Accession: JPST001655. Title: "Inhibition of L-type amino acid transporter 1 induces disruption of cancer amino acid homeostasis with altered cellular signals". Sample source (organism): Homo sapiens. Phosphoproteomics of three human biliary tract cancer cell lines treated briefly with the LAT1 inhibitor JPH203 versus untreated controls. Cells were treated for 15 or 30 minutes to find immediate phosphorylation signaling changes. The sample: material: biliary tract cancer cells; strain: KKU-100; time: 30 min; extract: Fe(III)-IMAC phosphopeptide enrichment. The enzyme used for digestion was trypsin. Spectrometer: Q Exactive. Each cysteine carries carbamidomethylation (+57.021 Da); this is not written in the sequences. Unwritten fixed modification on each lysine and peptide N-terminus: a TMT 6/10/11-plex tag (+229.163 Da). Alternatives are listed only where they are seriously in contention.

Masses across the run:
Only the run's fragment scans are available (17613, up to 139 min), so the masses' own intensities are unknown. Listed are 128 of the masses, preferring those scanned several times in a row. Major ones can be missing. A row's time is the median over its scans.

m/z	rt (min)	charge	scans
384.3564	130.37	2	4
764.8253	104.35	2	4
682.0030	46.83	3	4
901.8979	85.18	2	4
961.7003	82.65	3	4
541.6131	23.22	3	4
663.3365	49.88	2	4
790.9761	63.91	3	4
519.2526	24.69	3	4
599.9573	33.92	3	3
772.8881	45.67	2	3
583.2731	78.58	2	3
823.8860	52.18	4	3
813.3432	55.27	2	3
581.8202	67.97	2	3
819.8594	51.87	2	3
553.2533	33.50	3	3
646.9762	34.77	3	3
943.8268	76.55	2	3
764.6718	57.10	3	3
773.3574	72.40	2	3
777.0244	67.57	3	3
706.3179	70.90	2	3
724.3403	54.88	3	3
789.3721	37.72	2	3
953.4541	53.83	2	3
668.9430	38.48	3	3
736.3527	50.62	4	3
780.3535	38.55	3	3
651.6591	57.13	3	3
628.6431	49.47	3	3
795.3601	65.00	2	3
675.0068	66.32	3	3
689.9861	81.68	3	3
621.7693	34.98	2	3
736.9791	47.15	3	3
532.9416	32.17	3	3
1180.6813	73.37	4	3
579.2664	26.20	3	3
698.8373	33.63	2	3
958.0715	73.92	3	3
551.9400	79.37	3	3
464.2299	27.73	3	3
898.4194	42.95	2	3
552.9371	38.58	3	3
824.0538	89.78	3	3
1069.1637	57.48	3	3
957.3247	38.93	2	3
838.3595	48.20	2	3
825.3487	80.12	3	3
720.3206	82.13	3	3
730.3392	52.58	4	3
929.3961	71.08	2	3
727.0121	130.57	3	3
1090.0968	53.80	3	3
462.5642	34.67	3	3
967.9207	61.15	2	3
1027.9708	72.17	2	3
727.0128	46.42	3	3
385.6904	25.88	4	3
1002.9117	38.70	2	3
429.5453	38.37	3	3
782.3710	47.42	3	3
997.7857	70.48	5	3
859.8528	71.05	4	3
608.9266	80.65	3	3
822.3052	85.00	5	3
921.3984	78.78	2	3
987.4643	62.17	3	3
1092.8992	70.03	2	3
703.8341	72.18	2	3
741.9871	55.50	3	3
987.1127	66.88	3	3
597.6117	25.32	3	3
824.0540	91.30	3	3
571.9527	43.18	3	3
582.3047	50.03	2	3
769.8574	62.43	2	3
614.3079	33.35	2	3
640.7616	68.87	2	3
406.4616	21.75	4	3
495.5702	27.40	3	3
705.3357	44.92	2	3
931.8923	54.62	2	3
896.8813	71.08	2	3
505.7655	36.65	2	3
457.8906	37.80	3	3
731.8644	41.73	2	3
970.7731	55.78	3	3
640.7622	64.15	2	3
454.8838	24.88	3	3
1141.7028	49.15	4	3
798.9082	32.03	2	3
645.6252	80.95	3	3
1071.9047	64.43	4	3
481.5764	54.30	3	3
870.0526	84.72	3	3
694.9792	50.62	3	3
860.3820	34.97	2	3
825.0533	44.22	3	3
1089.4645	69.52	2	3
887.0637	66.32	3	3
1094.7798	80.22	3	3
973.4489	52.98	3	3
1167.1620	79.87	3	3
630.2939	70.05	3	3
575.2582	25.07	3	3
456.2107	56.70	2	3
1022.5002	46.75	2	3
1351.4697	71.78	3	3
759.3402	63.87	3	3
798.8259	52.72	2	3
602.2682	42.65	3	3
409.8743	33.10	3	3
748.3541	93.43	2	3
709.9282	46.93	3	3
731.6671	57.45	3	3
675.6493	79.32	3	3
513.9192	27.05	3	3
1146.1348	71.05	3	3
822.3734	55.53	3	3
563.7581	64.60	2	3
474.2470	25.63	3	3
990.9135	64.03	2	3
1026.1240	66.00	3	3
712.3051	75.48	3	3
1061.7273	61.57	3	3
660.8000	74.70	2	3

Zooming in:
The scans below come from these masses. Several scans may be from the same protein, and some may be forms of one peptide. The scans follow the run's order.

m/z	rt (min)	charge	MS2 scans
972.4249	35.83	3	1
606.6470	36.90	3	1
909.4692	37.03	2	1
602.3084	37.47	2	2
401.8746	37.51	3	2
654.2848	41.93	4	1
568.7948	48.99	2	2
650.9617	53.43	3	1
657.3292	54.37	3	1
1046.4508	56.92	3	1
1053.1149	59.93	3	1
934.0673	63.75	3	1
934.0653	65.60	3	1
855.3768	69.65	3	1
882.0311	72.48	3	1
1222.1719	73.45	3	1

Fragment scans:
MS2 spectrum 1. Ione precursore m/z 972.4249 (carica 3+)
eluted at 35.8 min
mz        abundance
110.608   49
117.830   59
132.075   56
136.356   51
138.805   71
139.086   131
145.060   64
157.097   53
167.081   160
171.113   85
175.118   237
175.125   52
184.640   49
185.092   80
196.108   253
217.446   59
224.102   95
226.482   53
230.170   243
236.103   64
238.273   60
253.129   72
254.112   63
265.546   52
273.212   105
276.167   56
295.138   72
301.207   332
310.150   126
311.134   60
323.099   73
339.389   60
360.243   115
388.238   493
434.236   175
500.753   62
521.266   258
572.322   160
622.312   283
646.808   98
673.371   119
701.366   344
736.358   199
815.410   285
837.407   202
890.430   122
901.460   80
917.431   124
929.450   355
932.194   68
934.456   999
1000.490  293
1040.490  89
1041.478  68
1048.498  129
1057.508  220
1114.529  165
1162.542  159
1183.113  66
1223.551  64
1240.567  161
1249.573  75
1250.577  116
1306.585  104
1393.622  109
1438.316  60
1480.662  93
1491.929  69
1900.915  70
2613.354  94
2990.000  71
Labelled peaks: int. SG = 145.06, int. SP-CO = 157.10, int. SP-H2O = 167.08, y1+ = 175.12, int. SP = 185.09, intact tag = 230.17, a1+ = 273.21, y2+ = 276.17, b1+ = 301.21, a2+ = 360.24, b2+ = 388.24, y4+ = 434.24, y5+ = 521.27, b4+ = 572.32, y6+ = 622.31, a5+ = 673.37, b5+ = 701.37, y7+ = 736.36, b6+ = 815.41, y8+ = 837.41, a7+ = 901.46, y9-NH3+ = 917.43, b7+ = 929.45, y9+ = 934.46, b8+ = 1000.49, b9-NH3+ = 1040.49, y10+ = 1048.50, b9+ = 1057.51, b10+ = 1114.53, y12+ = 1162.54, b12-H3PO4+ = 1240.57, y13+ = 1249.57, y14+ = 1306.59, y15+ = 1393.62, y16+ = 1480.66
Top candidate: ASPSENNAGGGS(ph)PSSGSGGNPTNTSGTTR
Chance of being right: 0.98
Close rivals: -
From: SNF-related serine/threonine-protein kinase (SNRK, Q9NRH2)

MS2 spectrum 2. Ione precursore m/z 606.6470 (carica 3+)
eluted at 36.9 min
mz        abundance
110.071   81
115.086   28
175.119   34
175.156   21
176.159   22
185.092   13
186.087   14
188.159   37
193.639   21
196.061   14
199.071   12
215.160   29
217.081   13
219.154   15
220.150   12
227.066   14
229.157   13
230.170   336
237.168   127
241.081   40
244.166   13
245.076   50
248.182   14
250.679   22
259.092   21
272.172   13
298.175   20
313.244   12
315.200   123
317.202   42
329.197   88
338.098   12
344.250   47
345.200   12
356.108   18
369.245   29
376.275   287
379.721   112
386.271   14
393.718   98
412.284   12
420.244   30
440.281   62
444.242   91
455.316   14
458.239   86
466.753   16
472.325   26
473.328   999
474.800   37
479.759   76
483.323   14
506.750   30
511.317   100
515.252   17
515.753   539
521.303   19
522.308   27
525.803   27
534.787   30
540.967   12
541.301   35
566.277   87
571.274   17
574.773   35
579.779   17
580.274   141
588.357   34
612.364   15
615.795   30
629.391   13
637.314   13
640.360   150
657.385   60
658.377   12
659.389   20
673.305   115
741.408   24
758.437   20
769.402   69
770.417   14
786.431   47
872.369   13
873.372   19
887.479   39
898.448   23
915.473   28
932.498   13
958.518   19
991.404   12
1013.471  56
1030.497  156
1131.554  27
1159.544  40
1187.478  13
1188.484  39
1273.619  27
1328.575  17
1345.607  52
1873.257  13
Labelled peaks: b1++ = 193.64, int. ED-CO = 217.08, b2-H2O++ = 220.15, int. ED-H2O = 227.07, b2++ = 229.16, intact tag = 230.17, y2++ = 237.17, int. EE-H2O = 241.08, int. ED = 245.08, int. EE = 259.09, b4++ = 329.20, y1+ = 376.28, b1+ = 386.27, b5++ = 393.72, b2-NH3+ = 440.28, y2-H2O+ = 455.32, b6++ = 458.24, y2+ = 473.33, b7-H2O++ = 506.75, b3-NH3+ = 511.32, b7++ = 515.75, b8-H2O++ = 571.27, b8++ = 580.27, y3+ = 588.36, b9++ = 615.80, a4+ = 629.39, b4-NH3+ = 640.36, b4+ = 657.39, y4+ = 659.39, b10++ = 673.31, a5+ = 758.44, b5-NH3+ = 769.40, y5-H2O+ = 770.42, b5+ = 786.43, a6+ = 887.48, b6-NH3+ = 898.45, b6+ = 915.47, b7-NH3+ = 1013.47, b7+ = 1030.50, a8+ = 1131.55, b8+ = 1159.54, b10-NH3+ = 1328.58, b10+ = 1345.61
Top candidate: RAAEEEDEADPK
Chance of being right: 0.99
Close rivals: -
From: Parathymosin (PTMS, P20962)

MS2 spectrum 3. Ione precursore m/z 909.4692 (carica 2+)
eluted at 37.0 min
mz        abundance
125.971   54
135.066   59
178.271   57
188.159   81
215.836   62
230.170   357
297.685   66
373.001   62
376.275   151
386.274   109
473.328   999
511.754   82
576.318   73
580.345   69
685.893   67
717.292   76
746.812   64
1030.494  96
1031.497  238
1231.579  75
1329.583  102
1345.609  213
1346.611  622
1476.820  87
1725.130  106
The same neutral mass as scan 2, at another charge and at about the same time. Shared peaks include that scan's b1+, b7+, b10+, y1+ and y2+.
Labelled peaks: intact tag = 230.17, y1+ = 376.28, b1+ = 386.27, y2+ = 473.33, b7+ = 1030.49, b10+ = 1345.61
Top candidate: RAAEEEDEADPK
Chance of being right: 0.90
Close rivals: -
From: Parathymosin (PTMS, P20962)

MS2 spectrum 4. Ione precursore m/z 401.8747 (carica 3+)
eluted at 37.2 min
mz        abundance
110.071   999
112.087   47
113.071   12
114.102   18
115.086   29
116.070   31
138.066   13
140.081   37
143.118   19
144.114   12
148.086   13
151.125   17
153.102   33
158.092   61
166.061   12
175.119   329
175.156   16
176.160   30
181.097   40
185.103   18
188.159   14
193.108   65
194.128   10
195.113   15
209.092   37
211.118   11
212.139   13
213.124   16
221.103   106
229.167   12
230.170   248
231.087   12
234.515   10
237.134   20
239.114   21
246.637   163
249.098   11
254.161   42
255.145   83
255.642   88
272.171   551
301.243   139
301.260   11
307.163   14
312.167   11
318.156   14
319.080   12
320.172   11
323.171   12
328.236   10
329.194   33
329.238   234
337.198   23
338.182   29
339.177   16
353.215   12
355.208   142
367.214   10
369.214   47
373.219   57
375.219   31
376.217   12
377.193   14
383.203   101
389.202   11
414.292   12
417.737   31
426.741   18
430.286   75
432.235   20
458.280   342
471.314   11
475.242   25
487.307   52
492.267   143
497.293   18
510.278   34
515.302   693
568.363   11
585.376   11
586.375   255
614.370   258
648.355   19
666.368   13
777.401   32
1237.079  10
Labelled peaks: immonium H = 110.07, immonium R-NH3 = 112.09, y1-NH3+ = 158.09, y1+ = 175.12, intact tag = 230.17, int. VH = 237.13, y4-H3PO4++ = 246.64, y2-H2O+ = 254.16, y2-NH3+ = 255.15, y2+ = 272.17, a1+ = 301.24, int. HT(ph) = 319.08, b1+ = 329.24, y3-H3PO4+ = 355.21, b5-H2O++ = 367.21, p-H3PO4+++ = 369.21, b5++ = 376.22, y7-H3PO4++ = 389.20, b6-H3PO4++ = 417.74, a2+ = 430.29, b2+ = 458.28, a3+ = 487.31, y4-H3PO4+ = 492.27, b3-H2O+ = 497.29, b3+ = 515.30, a4+ = 586.38, b4+ = 614.37, y6-H3PO4+ = 648.36, y7-H3PO4+ = 777.40
Top candidate: VEGVHT(ph)PR
Chance of being right: 0.99
Close rivals: -
From: Phosphofurin acidic cluster sorting protein 1 (PACS1, Q6VY07)

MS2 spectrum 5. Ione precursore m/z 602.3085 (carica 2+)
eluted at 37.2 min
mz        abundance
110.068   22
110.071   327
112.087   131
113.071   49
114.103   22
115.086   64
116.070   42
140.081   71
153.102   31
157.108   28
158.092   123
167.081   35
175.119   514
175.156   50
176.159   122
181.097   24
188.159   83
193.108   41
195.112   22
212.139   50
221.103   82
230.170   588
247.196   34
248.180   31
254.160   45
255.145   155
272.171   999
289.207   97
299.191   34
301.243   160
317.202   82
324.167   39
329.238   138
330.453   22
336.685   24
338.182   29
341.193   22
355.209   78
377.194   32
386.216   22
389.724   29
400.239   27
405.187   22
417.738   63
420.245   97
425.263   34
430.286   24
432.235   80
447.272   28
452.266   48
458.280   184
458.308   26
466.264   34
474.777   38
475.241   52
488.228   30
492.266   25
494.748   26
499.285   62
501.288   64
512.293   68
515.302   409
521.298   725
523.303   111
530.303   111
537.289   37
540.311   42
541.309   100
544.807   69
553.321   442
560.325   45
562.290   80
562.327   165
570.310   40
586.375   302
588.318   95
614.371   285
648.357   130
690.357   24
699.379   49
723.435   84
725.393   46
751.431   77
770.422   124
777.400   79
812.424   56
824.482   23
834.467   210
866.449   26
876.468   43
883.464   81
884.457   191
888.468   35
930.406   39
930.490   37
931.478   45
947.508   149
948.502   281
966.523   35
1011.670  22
Same neutral mass as scan 4, at another charge and at about the same time. Shared peaks include that scan's b1+, b2+, b3+, b4+, y1+ and y2+.
Labelled peaks: immonium H = 110.07, immonium R-NH3 = 112.09, y1-H2O+ = 157.11, y1-NH3+ = 158.09, y1+ = 175.12, intact tag = 230.17, y2-H2O+ = 254.16, y2-NH3+ = 255.15, y2+ = 272.17, a1+ = 301.24, b1+ = 329.24, y3-H3PO4+ = 355.21, b6-H3PO4++ = 417.74, a2+ = 430.29, b2+ = 458.28, b7-H3PO4++ = 466.26, y4-H3PO4+ = 492.27, b3+ = 515.30, p-H3PO4++ = 553.32, a4+ = 586.38, b4+ = 614.37, y6-H3PO4+ = 648.36, a5+ = 723.44, b5+ = 751.43, y7-H3PO4+ = 777.40, b6-H3PO4+ = 834.47
Top candidate: VEGVHT(ph)PR
Chance of being right: 0.99
Close rivals: -
From: Phosphofurin acidic cluster sorting protein 1 (PACS1, Q6VY07)

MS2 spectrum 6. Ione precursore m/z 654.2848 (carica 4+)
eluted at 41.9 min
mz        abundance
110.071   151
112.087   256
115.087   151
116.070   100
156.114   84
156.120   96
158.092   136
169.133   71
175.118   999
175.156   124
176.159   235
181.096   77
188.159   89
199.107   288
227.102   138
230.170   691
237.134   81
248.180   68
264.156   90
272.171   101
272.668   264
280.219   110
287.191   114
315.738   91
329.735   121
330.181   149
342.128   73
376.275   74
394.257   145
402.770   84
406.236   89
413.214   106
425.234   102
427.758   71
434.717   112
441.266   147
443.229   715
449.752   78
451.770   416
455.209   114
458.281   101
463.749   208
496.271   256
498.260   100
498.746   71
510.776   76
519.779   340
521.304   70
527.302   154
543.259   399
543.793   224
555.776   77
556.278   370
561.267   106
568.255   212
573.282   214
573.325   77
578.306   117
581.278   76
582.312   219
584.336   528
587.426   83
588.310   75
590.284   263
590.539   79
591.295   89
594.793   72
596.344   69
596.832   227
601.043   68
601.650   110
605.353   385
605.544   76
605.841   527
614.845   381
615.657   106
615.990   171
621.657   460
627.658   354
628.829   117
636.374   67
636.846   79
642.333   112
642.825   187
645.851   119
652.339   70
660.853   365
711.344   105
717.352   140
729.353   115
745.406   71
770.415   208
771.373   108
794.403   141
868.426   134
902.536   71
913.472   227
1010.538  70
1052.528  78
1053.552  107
Labelled peaks: nothing assigned
Top candidate: unknown

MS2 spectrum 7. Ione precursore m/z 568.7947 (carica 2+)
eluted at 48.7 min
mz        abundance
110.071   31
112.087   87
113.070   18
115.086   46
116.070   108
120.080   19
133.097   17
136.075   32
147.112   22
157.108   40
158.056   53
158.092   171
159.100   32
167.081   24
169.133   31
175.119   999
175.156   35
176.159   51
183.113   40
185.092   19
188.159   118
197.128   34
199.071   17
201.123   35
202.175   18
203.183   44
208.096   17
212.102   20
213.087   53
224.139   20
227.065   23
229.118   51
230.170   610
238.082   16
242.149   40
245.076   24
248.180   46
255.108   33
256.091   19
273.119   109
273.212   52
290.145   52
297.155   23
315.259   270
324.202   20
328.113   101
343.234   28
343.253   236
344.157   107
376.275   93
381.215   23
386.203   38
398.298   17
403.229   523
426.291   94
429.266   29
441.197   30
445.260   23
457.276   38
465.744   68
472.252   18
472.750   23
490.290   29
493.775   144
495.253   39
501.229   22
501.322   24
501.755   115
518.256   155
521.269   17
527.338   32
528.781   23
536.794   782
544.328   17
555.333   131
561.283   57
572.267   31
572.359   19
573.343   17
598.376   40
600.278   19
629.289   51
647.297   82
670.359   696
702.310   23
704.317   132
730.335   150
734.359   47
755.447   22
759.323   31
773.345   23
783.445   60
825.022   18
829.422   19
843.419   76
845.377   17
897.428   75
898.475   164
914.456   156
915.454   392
Labelled peaks: immonium R-NH3 = 112.09, y1-H2O+ = 157.11, y1-NH3+ = 158.09, y1+ = 175.12, intact tag = 230.17, y2-NH3+ = 273.12, y2+ = 290.15, a1+ = 315.26, b1+ = 343.25, y3-NH3+ = 386.20, y3+ = 403.23, b2-CH4SO+ = 426.29, b2+ = 490.29, y4-NH3+ = 501.23, y4+ = 518.26, p-CH4SO++ = 536.79, b3-CH4SO+ = 555.33, y5-H2O+ = 629.29, y5+ = 647.30, b4-CH4SO+ = 670.36, y6-CH4SO+ = 730.34, b4+ = 734.36, b5-CH4SO+ = 783.45, b6-CH4SO+ = 898.48
Top candidate: LM(ox)EDLDR
Chance of being right: 0.99
Close rivals: -
From: Protein S100-A6 (S100A6, P06703)

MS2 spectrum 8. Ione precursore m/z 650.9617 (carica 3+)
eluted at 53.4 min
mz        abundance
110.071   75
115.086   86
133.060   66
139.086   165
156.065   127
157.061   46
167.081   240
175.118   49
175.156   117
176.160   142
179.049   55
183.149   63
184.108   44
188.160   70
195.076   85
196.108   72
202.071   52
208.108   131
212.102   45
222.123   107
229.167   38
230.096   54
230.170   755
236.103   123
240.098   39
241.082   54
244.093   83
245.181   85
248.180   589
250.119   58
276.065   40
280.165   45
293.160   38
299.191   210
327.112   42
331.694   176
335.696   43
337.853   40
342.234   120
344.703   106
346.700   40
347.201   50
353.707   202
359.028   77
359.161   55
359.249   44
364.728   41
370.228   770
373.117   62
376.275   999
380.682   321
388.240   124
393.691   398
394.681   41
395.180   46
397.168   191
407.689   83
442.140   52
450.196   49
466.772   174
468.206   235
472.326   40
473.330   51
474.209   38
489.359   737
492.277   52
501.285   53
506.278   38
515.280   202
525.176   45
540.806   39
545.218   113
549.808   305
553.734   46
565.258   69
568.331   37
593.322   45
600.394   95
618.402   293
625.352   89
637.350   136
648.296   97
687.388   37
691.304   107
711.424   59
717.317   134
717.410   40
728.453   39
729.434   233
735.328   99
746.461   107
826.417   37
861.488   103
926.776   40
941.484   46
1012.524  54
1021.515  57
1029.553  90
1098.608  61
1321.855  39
Labelled peaks: intact tag = 230.17, y2++ = 245.18, y1-NH3+ = 359.25, y4-H2O++ = 364.73, b2-H3PO4+ = 370.23, int. PCD = 373.12, y1+ = 376.28, b1+ = 397.17, b2-H2O+ = 450.20, b2+ = 468.21, y2+ = 489.36, b3+ = 565.26, b4-H3PO4+ = 568.33, y3-H2O+ = 600.39, y3+ = 618.40, b4-H2O+ = 648.30, y4-H2O+ = 728.45, y4-NH3+ = 729.43, b5-H3PO4+ = 735.33, y4+ = 746.46, y5+ = 861.49, y6+ = 1021.52
Top candidate: S(ph)APTS(ph)PCDQEIK
Chance of being right: 0.90
Close rivals: S(ph)APT(ph)SPCDQEIK [0.05]
The doubt is over which residue is modified.
From: Protein kinase C epsilon type (PRKCE, Q02156)

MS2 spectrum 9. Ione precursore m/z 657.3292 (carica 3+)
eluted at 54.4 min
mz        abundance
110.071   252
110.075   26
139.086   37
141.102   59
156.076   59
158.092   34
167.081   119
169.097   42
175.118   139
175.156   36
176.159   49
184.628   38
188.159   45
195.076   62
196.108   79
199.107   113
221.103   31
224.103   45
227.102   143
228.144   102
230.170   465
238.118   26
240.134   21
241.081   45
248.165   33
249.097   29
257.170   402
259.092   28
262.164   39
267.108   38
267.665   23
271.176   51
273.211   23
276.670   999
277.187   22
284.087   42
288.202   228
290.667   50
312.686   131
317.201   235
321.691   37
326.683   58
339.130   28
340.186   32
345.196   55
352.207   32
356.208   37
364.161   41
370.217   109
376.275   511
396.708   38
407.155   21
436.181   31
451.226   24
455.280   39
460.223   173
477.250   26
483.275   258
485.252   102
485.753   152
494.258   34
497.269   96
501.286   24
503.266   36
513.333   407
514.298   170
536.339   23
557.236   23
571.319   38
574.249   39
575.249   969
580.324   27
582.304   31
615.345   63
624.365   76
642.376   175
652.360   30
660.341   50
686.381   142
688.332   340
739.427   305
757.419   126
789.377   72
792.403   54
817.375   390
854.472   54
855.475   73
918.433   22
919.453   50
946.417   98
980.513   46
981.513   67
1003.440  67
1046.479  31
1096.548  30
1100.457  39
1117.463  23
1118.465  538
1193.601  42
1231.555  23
Labelled peaks: immonium H = 110.07, int. PE-CO = 199.11, int. PE = 227.10, intact tag = 230.17, int. EE-H2O = 241.08, int. EH-H2O = 249.10, y2++ = 257.17, int. EE = 259.09, int. EH = 267.11, y3-H2O++ = 312.69, a1+ = 317.20, y3++ = 321.69, int. LPE = 340.19, b1+ = 345.20, int. PEH = 364.16, y4++ = 370.22, y1+ = 376.28, b2+ = 460.22, y2+ = 513.33, b3-H2O+ = 557.24, b3+ = 575.25, y3-H2O+ = 624.37, y3+ = 642.38, a4+ = 660.34, b4+ = 688.33, y4+ = 739.43, a5+ = 789.38, b5+ = 817.38, b6+ = 946.42, b7+ = 1003.44, b8-H2O+ = 1100.46, b8+ = 1118.47, b9+ = 1231.56
Top candidate: DDDIEEGDLPEHK
Chance of being right: 0.99
Close rivals: -
From: LRP chaperone MESD (MESD, Q14696)

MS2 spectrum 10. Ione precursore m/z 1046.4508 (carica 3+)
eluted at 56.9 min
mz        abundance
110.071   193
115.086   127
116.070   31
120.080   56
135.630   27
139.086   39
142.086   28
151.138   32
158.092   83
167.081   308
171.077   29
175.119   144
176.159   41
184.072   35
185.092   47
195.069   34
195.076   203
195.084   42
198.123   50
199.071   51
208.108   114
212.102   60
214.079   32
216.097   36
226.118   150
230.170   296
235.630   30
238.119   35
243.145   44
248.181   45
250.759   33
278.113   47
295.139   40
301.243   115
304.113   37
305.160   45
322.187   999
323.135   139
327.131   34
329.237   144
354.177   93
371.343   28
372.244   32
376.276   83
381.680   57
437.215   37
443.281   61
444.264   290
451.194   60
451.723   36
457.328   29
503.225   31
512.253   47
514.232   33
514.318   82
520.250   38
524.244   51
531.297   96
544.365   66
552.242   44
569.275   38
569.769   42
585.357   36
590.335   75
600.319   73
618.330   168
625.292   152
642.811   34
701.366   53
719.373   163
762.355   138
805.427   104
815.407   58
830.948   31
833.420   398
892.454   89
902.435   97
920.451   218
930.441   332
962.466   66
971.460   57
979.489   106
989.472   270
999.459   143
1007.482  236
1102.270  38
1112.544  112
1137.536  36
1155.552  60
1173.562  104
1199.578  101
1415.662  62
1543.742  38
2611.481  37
Labelled peaks: immonium H = 110.07, immonium F = 120.08, y1-NH3+ = 158.09, int. SP-H2O = 167.08, y1+ = 175.12, int. SP = 185.09, int. PQ-CO = 198.12, int. TN = 216.10, int. PQ = 226.12, intact tag = 230.17, a1+ = 301.24, int. SES = 304.11, y2-NH3+ = 305.16, y2+ = 322.19, b1+ = 329.24, int. PQQ = 354.18, y6++ = 381.68, y3+ = 437.22, b2+ = 444.26, y4+ = 524.24, b3+ = 531.30, a4+ = 590.34, b4-H2O+ = 600.32, b4+ = 618.33, y5+ = 625.29, b5-H2O+ = 701.37, b5+ = 719.37, y6+ = 762.36, a6+ = 805.43, b6-H2O+ = 815.41, b6+ = 833.42, a7+ = 892.45, b7-H2O+ = 902.44, b7+ = 920.45, y8+ = 930.44, a8+ = 979.49, b8-H2O+ = 989.47, y9-H3PO4+ = 999.46, b8+ = 1007.48, y10-H3PO4+ = 1112.54, b10-H3PO4+ = 1173.56, y11-H3PO4+ = 1199.58, y13-H3PO4+ = 1415.66
Top candidate: VDSSTNSSPS(ph)PQQSESLS(ph)PAHTSDFR
Chance of being right: 0.95
Close rivals: -
From: B-cell CLL/lymphoma 7 protein family member B (BCL7B, Q9BQE9)

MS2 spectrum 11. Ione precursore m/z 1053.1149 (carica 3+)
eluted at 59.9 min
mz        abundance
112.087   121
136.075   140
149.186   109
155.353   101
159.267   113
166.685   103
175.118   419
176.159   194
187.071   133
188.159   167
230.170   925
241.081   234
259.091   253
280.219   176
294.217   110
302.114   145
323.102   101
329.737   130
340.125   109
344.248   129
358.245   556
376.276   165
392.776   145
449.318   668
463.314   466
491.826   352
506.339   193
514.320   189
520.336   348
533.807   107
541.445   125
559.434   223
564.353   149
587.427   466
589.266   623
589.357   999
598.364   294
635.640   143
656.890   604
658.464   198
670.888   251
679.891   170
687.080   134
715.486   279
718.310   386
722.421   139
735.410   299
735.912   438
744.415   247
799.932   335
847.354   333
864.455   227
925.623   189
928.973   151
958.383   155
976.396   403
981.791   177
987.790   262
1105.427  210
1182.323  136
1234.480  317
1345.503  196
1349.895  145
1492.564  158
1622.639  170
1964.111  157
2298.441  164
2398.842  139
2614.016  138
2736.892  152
Labelled peaks: immonium R-NH3 = 112.09, immonium Y = 136.08, y1+ = 175.12, intact tag = 230.17, b1++ = 294.22, b2++ = 329.74, b3++ = 358.25, b5++ = 463.31, b6++ = 491.83, b7++ = 520.34, a1+ = 559.43, b1+ = 587.43, y7+ = 589.27, b9-H3PO4++ = 598.36, b2+ = 658.46, b3+ = 715.49, y8+ = 718.31, y9+ = 847.35, b5+ = 925.62, y10-H2O+ = 958.38, y10+ = 976.40, y12+ = 1234.48, y13-H2O+ = 1345.50, y14+ = 1492.56
Top candidate: KAGPLGGSS(ph)Y(ph)EEEEEEEEGGGGGER
Chance of being right: 0.55
Close rivals: KAGPLGGS(ph)SY(ph)EEEEEEEEGGGGGER [0.40]; KAGPLGGS(ph)S(ph)YEEEEEEEEGGGGGER [0.05]
The doubt is over which residue is modified.
From: Nectin-1 (NECTIN1, Q15223)

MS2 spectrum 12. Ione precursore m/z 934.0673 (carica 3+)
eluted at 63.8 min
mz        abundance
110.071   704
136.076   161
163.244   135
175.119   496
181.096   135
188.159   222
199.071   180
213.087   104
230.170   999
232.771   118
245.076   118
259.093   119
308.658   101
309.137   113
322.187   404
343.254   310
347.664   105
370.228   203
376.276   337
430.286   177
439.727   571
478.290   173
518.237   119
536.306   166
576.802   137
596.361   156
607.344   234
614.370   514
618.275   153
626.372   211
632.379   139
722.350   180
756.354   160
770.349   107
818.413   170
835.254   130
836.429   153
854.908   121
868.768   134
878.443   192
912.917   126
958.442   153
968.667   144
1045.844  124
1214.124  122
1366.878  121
Labelled peaks: immonium H = 110.07, y1+ = 175.12, intact tag = 230.17, b1+ = 343.25, b2+ = 430.29, y7++ = 439.73, y3+ = 478.29, b4-H2O+ = 614.37, b4+ = 632.38, y5+ = 722.35, y7+ = 878.44
Top candidate: LSTTPS(ph)PTS(ph)S(ph)LHEDGVEDFRR
Chance of being right: 0.20
Close rivals: LSTTPS(ph)PT(ph)SS(ph)LHEDGVEDFRR [0.15]; LSTTPS(ph)PT(ph)S(ph)SLHEDGVEDFRR [0.15]; LSTT(ph)PS(ph)PTSS(ph)LHEDGVEDFRR [0.05]
The doubt is over which residue is modified.
From: TOX high mobility group box family member 4 (TOX4, O94842), if the peptide is right

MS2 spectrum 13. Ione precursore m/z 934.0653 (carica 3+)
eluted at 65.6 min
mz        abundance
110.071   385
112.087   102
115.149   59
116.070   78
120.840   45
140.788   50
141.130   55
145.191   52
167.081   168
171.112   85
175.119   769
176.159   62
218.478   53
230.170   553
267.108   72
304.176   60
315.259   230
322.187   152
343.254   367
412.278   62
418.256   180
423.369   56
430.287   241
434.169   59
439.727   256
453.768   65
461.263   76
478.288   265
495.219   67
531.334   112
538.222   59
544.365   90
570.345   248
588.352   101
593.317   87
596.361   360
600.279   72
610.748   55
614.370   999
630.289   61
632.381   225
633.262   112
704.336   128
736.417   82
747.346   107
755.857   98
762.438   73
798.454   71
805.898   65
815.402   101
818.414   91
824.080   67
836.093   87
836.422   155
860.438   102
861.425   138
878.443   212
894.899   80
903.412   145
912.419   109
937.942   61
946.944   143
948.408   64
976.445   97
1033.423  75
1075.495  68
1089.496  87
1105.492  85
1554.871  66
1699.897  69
Labelled peaks: immonium H = 110.07, immonium R-NH3 = 112.09, y1+ = 175.12, intact tag = 230.17, int. HE = 267.11, int. FR = 304.18, a1+ = 315.26, b1+ = 343.25, b2-H2O+ = 412.28, b2+ = 430.29, y7++ = 439.73, y3-NH3+ = 461.26, y3+ = 478.29, int. LHED = 495.22, b3+ = 531.33, y4+ = 593.32, b4-H2O+ = 614.37, y10++ = 630.29, b4+ = 632.38, b6-H3PO4+ = 798.45, y7-H2O+ = 860.44, y7-NH3+ = 861.43, y7+ = 878.44, y8-NH3+ = 976.45, y9-NH3+ = 1105.49
Top candidate: LSTTPS(ph)PTS(ph)S(ph)LHEDGVEDFRR
Chance of being right: 0.35
Close rivals: LSTTPS(ph)PT(ph)S(ph)SLHEDGVEDFRR [0.30]; LSTTPS(ph)PT(ph)SS(ph)LHEDGVEDFRR [0.25]
The doubt is over which residue is modified.
From: TOX high mobility group box family member 4 (TOX4, O94842)

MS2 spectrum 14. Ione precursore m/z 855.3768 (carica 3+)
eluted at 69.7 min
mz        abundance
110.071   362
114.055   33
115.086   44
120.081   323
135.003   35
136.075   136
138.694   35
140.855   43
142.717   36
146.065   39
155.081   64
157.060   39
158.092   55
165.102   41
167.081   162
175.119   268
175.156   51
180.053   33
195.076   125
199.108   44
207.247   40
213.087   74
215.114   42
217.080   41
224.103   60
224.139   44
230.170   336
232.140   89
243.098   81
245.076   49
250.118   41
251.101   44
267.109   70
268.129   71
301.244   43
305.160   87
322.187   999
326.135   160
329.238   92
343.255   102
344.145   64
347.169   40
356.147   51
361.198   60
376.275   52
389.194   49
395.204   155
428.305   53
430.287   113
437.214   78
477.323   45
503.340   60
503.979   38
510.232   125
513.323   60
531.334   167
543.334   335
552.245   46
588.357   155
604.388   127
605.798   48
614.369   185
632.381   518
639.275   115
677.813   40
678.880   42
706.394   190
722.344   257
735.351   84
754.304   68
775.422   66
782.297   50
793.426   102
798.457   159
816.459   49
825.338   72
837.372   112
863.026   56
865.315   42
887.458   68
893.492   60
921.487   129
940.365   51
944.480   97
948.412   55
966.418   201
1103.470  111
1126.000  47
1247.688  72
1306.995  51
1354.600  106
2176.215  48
Labelled peaks: immonium H = 110.07, immonium F = 120.08, y1-NH3+ = 158.09, y1+ = 175.12, int. TP = 199.11, int. ED-CO = 217.08, intact tag = 230.17, int. ED = 245.08, int. HE = 267.11, y2-NH3+ = 305.16, y2+ = 322.19, int. VED-H2O = 326.14, b1+ = 343.26, int. VED = 344.15, b2+ = 430.29, y3+ = 437.21, a3+ = 503.34, b3-H2O+ = 513.32, b3+ = 531.33, y9++ = 552.25, a4+ = 604.39, b4-H2O+ = 614.37, b4+ = 632.38, y6+ = 722.34, b6-H2O+ = 798.46, b6+ = 816.46, y7+ = 837.37, y8-H2O+ = 948.41, y8+ = 966.42, y9+ = 1103.47
Top candidate: LSTTPSPTS(ph)S(ph)LHEDGVEDFR
Chance of being right: 0.25
Close rivals: LSTTPSPT(ph)S(ph)SLHEDGVEDFR [0.15]; LSTTPSPT(ph)SS(ph)LHEDGVEDFR [0.15]; LSTTPS(ph)PTSS(ph)LHEDGVEDFR [0.15]
The doubt is over which residue is modified.
From: TOX high mobility group box family member 4 (TOX4, O94842), if the peptide is right

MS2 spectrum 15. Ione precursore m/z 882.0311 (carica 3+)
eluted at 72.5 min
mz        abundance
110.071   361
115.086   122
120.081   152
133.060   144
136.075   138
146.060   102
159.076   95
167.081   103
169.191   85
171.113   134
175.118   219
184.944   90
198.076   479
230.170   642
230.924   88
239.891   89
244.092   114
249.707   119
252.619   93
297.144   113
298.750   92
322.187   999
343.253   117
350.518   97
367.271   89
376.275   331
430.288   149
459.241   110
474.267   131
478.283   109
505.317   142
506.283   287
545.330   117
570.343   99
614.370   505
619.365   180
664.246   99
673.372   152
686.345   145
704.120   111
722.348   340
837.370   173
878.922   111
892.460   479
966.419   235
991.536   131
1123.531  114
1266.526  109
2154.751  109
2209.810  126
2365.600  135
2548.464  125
Labelled peaks: immonium H = 110.07, immonium F = 120.08, y1+ = 175.12, intact tag = 230.17, y2+ = 322.19, b1+ = 343.25, b2+ = 430.29, b4-H3PO4+ = 614.37, y6+ = 722.35, y7+ = 837.37, y8+ = 966.42
Top candidate: LSTT(ph)PS(ph)PTSS(ph)LHEDGVEDFR
Chance of being right: 0.25
Close rivals: LSTT(ph)PS(ph)PTS(ph)SLHEDGVEDFR [0.15]; LST(ph)TPS(ph)PTSS(ph)LHEDGVEDFR [0.10]; LSTT(ph)PSPTS(ph)S(ph)LHEDGVEDFR [0.05]
The doubt is over which residue is modified.
From: TOX high mobility group box family member 4 (TOX4, O94842), if the peptide is right

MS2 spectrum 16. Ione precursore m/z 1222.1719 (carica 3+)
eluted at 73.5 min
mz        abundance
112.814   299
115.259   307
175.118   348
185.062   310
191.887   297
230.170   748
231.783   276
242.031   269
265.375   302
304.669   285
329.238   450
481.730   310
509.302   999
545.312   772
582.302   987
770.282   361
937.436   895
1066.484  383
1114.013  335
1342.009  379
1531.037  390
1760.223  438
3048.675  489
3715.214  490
Labelled peaks: y1+ = 175.12, intact tag = 230.17, b1+ = 329.24, b5++ = 509.30, b3+ = 545.31, y4+ = 582.30, y7+ = 937.44, y8+ = 1066.48
Top candidate: VTDKDCNES(ph)T(ph)DNDELEDEPEEPFYR
Chance of being right: 0.90
Close rivals: -
From: Zinc finger and BTB domain-containing protein 1 (ZBTB1, Q9Y2K1)

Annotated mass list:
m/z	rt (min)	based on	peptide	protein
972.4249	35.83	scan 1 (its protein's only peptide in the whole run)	ASPSENNAGGGS(ph)PSSGSGGNPTNTSGTTR	SNRK (rests on one peptide)
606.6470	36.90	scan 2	RAAEEEDEADPK	PTMS
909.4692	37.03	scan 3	RAAEEEDEADPK	PTMS
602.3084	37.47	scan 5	VEGVHT(ph)PR	PACS1
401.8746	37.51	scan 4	VEGVHT(ph)PR	PACS1
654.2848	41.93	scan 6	unassigned	-
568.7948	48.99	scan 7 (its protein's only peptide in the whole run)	LM(ox)EDLDR	S100A6 (rests on one peptide)
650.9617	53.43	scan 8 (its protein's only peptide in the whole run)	S(ph)APTS(ph)PCDQEIK (site uncertain)	PRKCE (rests on one peptide)
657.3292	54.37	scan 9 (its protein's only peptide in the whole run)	DDDIEEGDLPEHK	MESD (rests on one peptide)
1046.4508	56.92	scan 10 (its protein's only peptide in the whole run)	VDSSTNSSPS(ph)PQQSESLS(ph)PAHTSDFR	BCL7B (rests on one peptide)
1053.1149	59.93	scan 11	KAGPLGGSS(ph)Y(ph)EEEEEEEEGGGGGER (site uncertain)	NECTIN1
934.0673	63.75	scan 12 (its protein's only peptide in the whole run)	LSTTPS(ph)PTS(ph)S(ph)LHEDGVEDFRR (only a guess)	TOX4, if the peptide is right (rests on one peptide)
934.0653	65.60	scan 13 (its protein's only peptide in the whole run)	LSTTPS(ph)PTS(ph)S(ph)LHEDGVEDFRR (site uncertain)	TOX4 (rests on one peptide)
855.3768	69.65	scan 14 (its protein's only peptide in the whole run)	LSTTPSPTS(ph)S(ph)LHEDGVEDFR (only a guess)	TOX4, if the peptide is right (rests on one peptide)
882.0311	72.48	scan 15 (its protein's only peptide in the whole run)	LSTT(ph)PS(ph)PTSS(ph)LHEDGVEDFR (only a guess)	TOX4, if the peptide is right (rests on one peptide)
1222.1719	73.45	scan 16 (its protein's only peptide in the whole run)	VTDKDCNES(ph)T(ph)DNDELEDEPEEPFYR	ZBTB1 (rests on one peptide)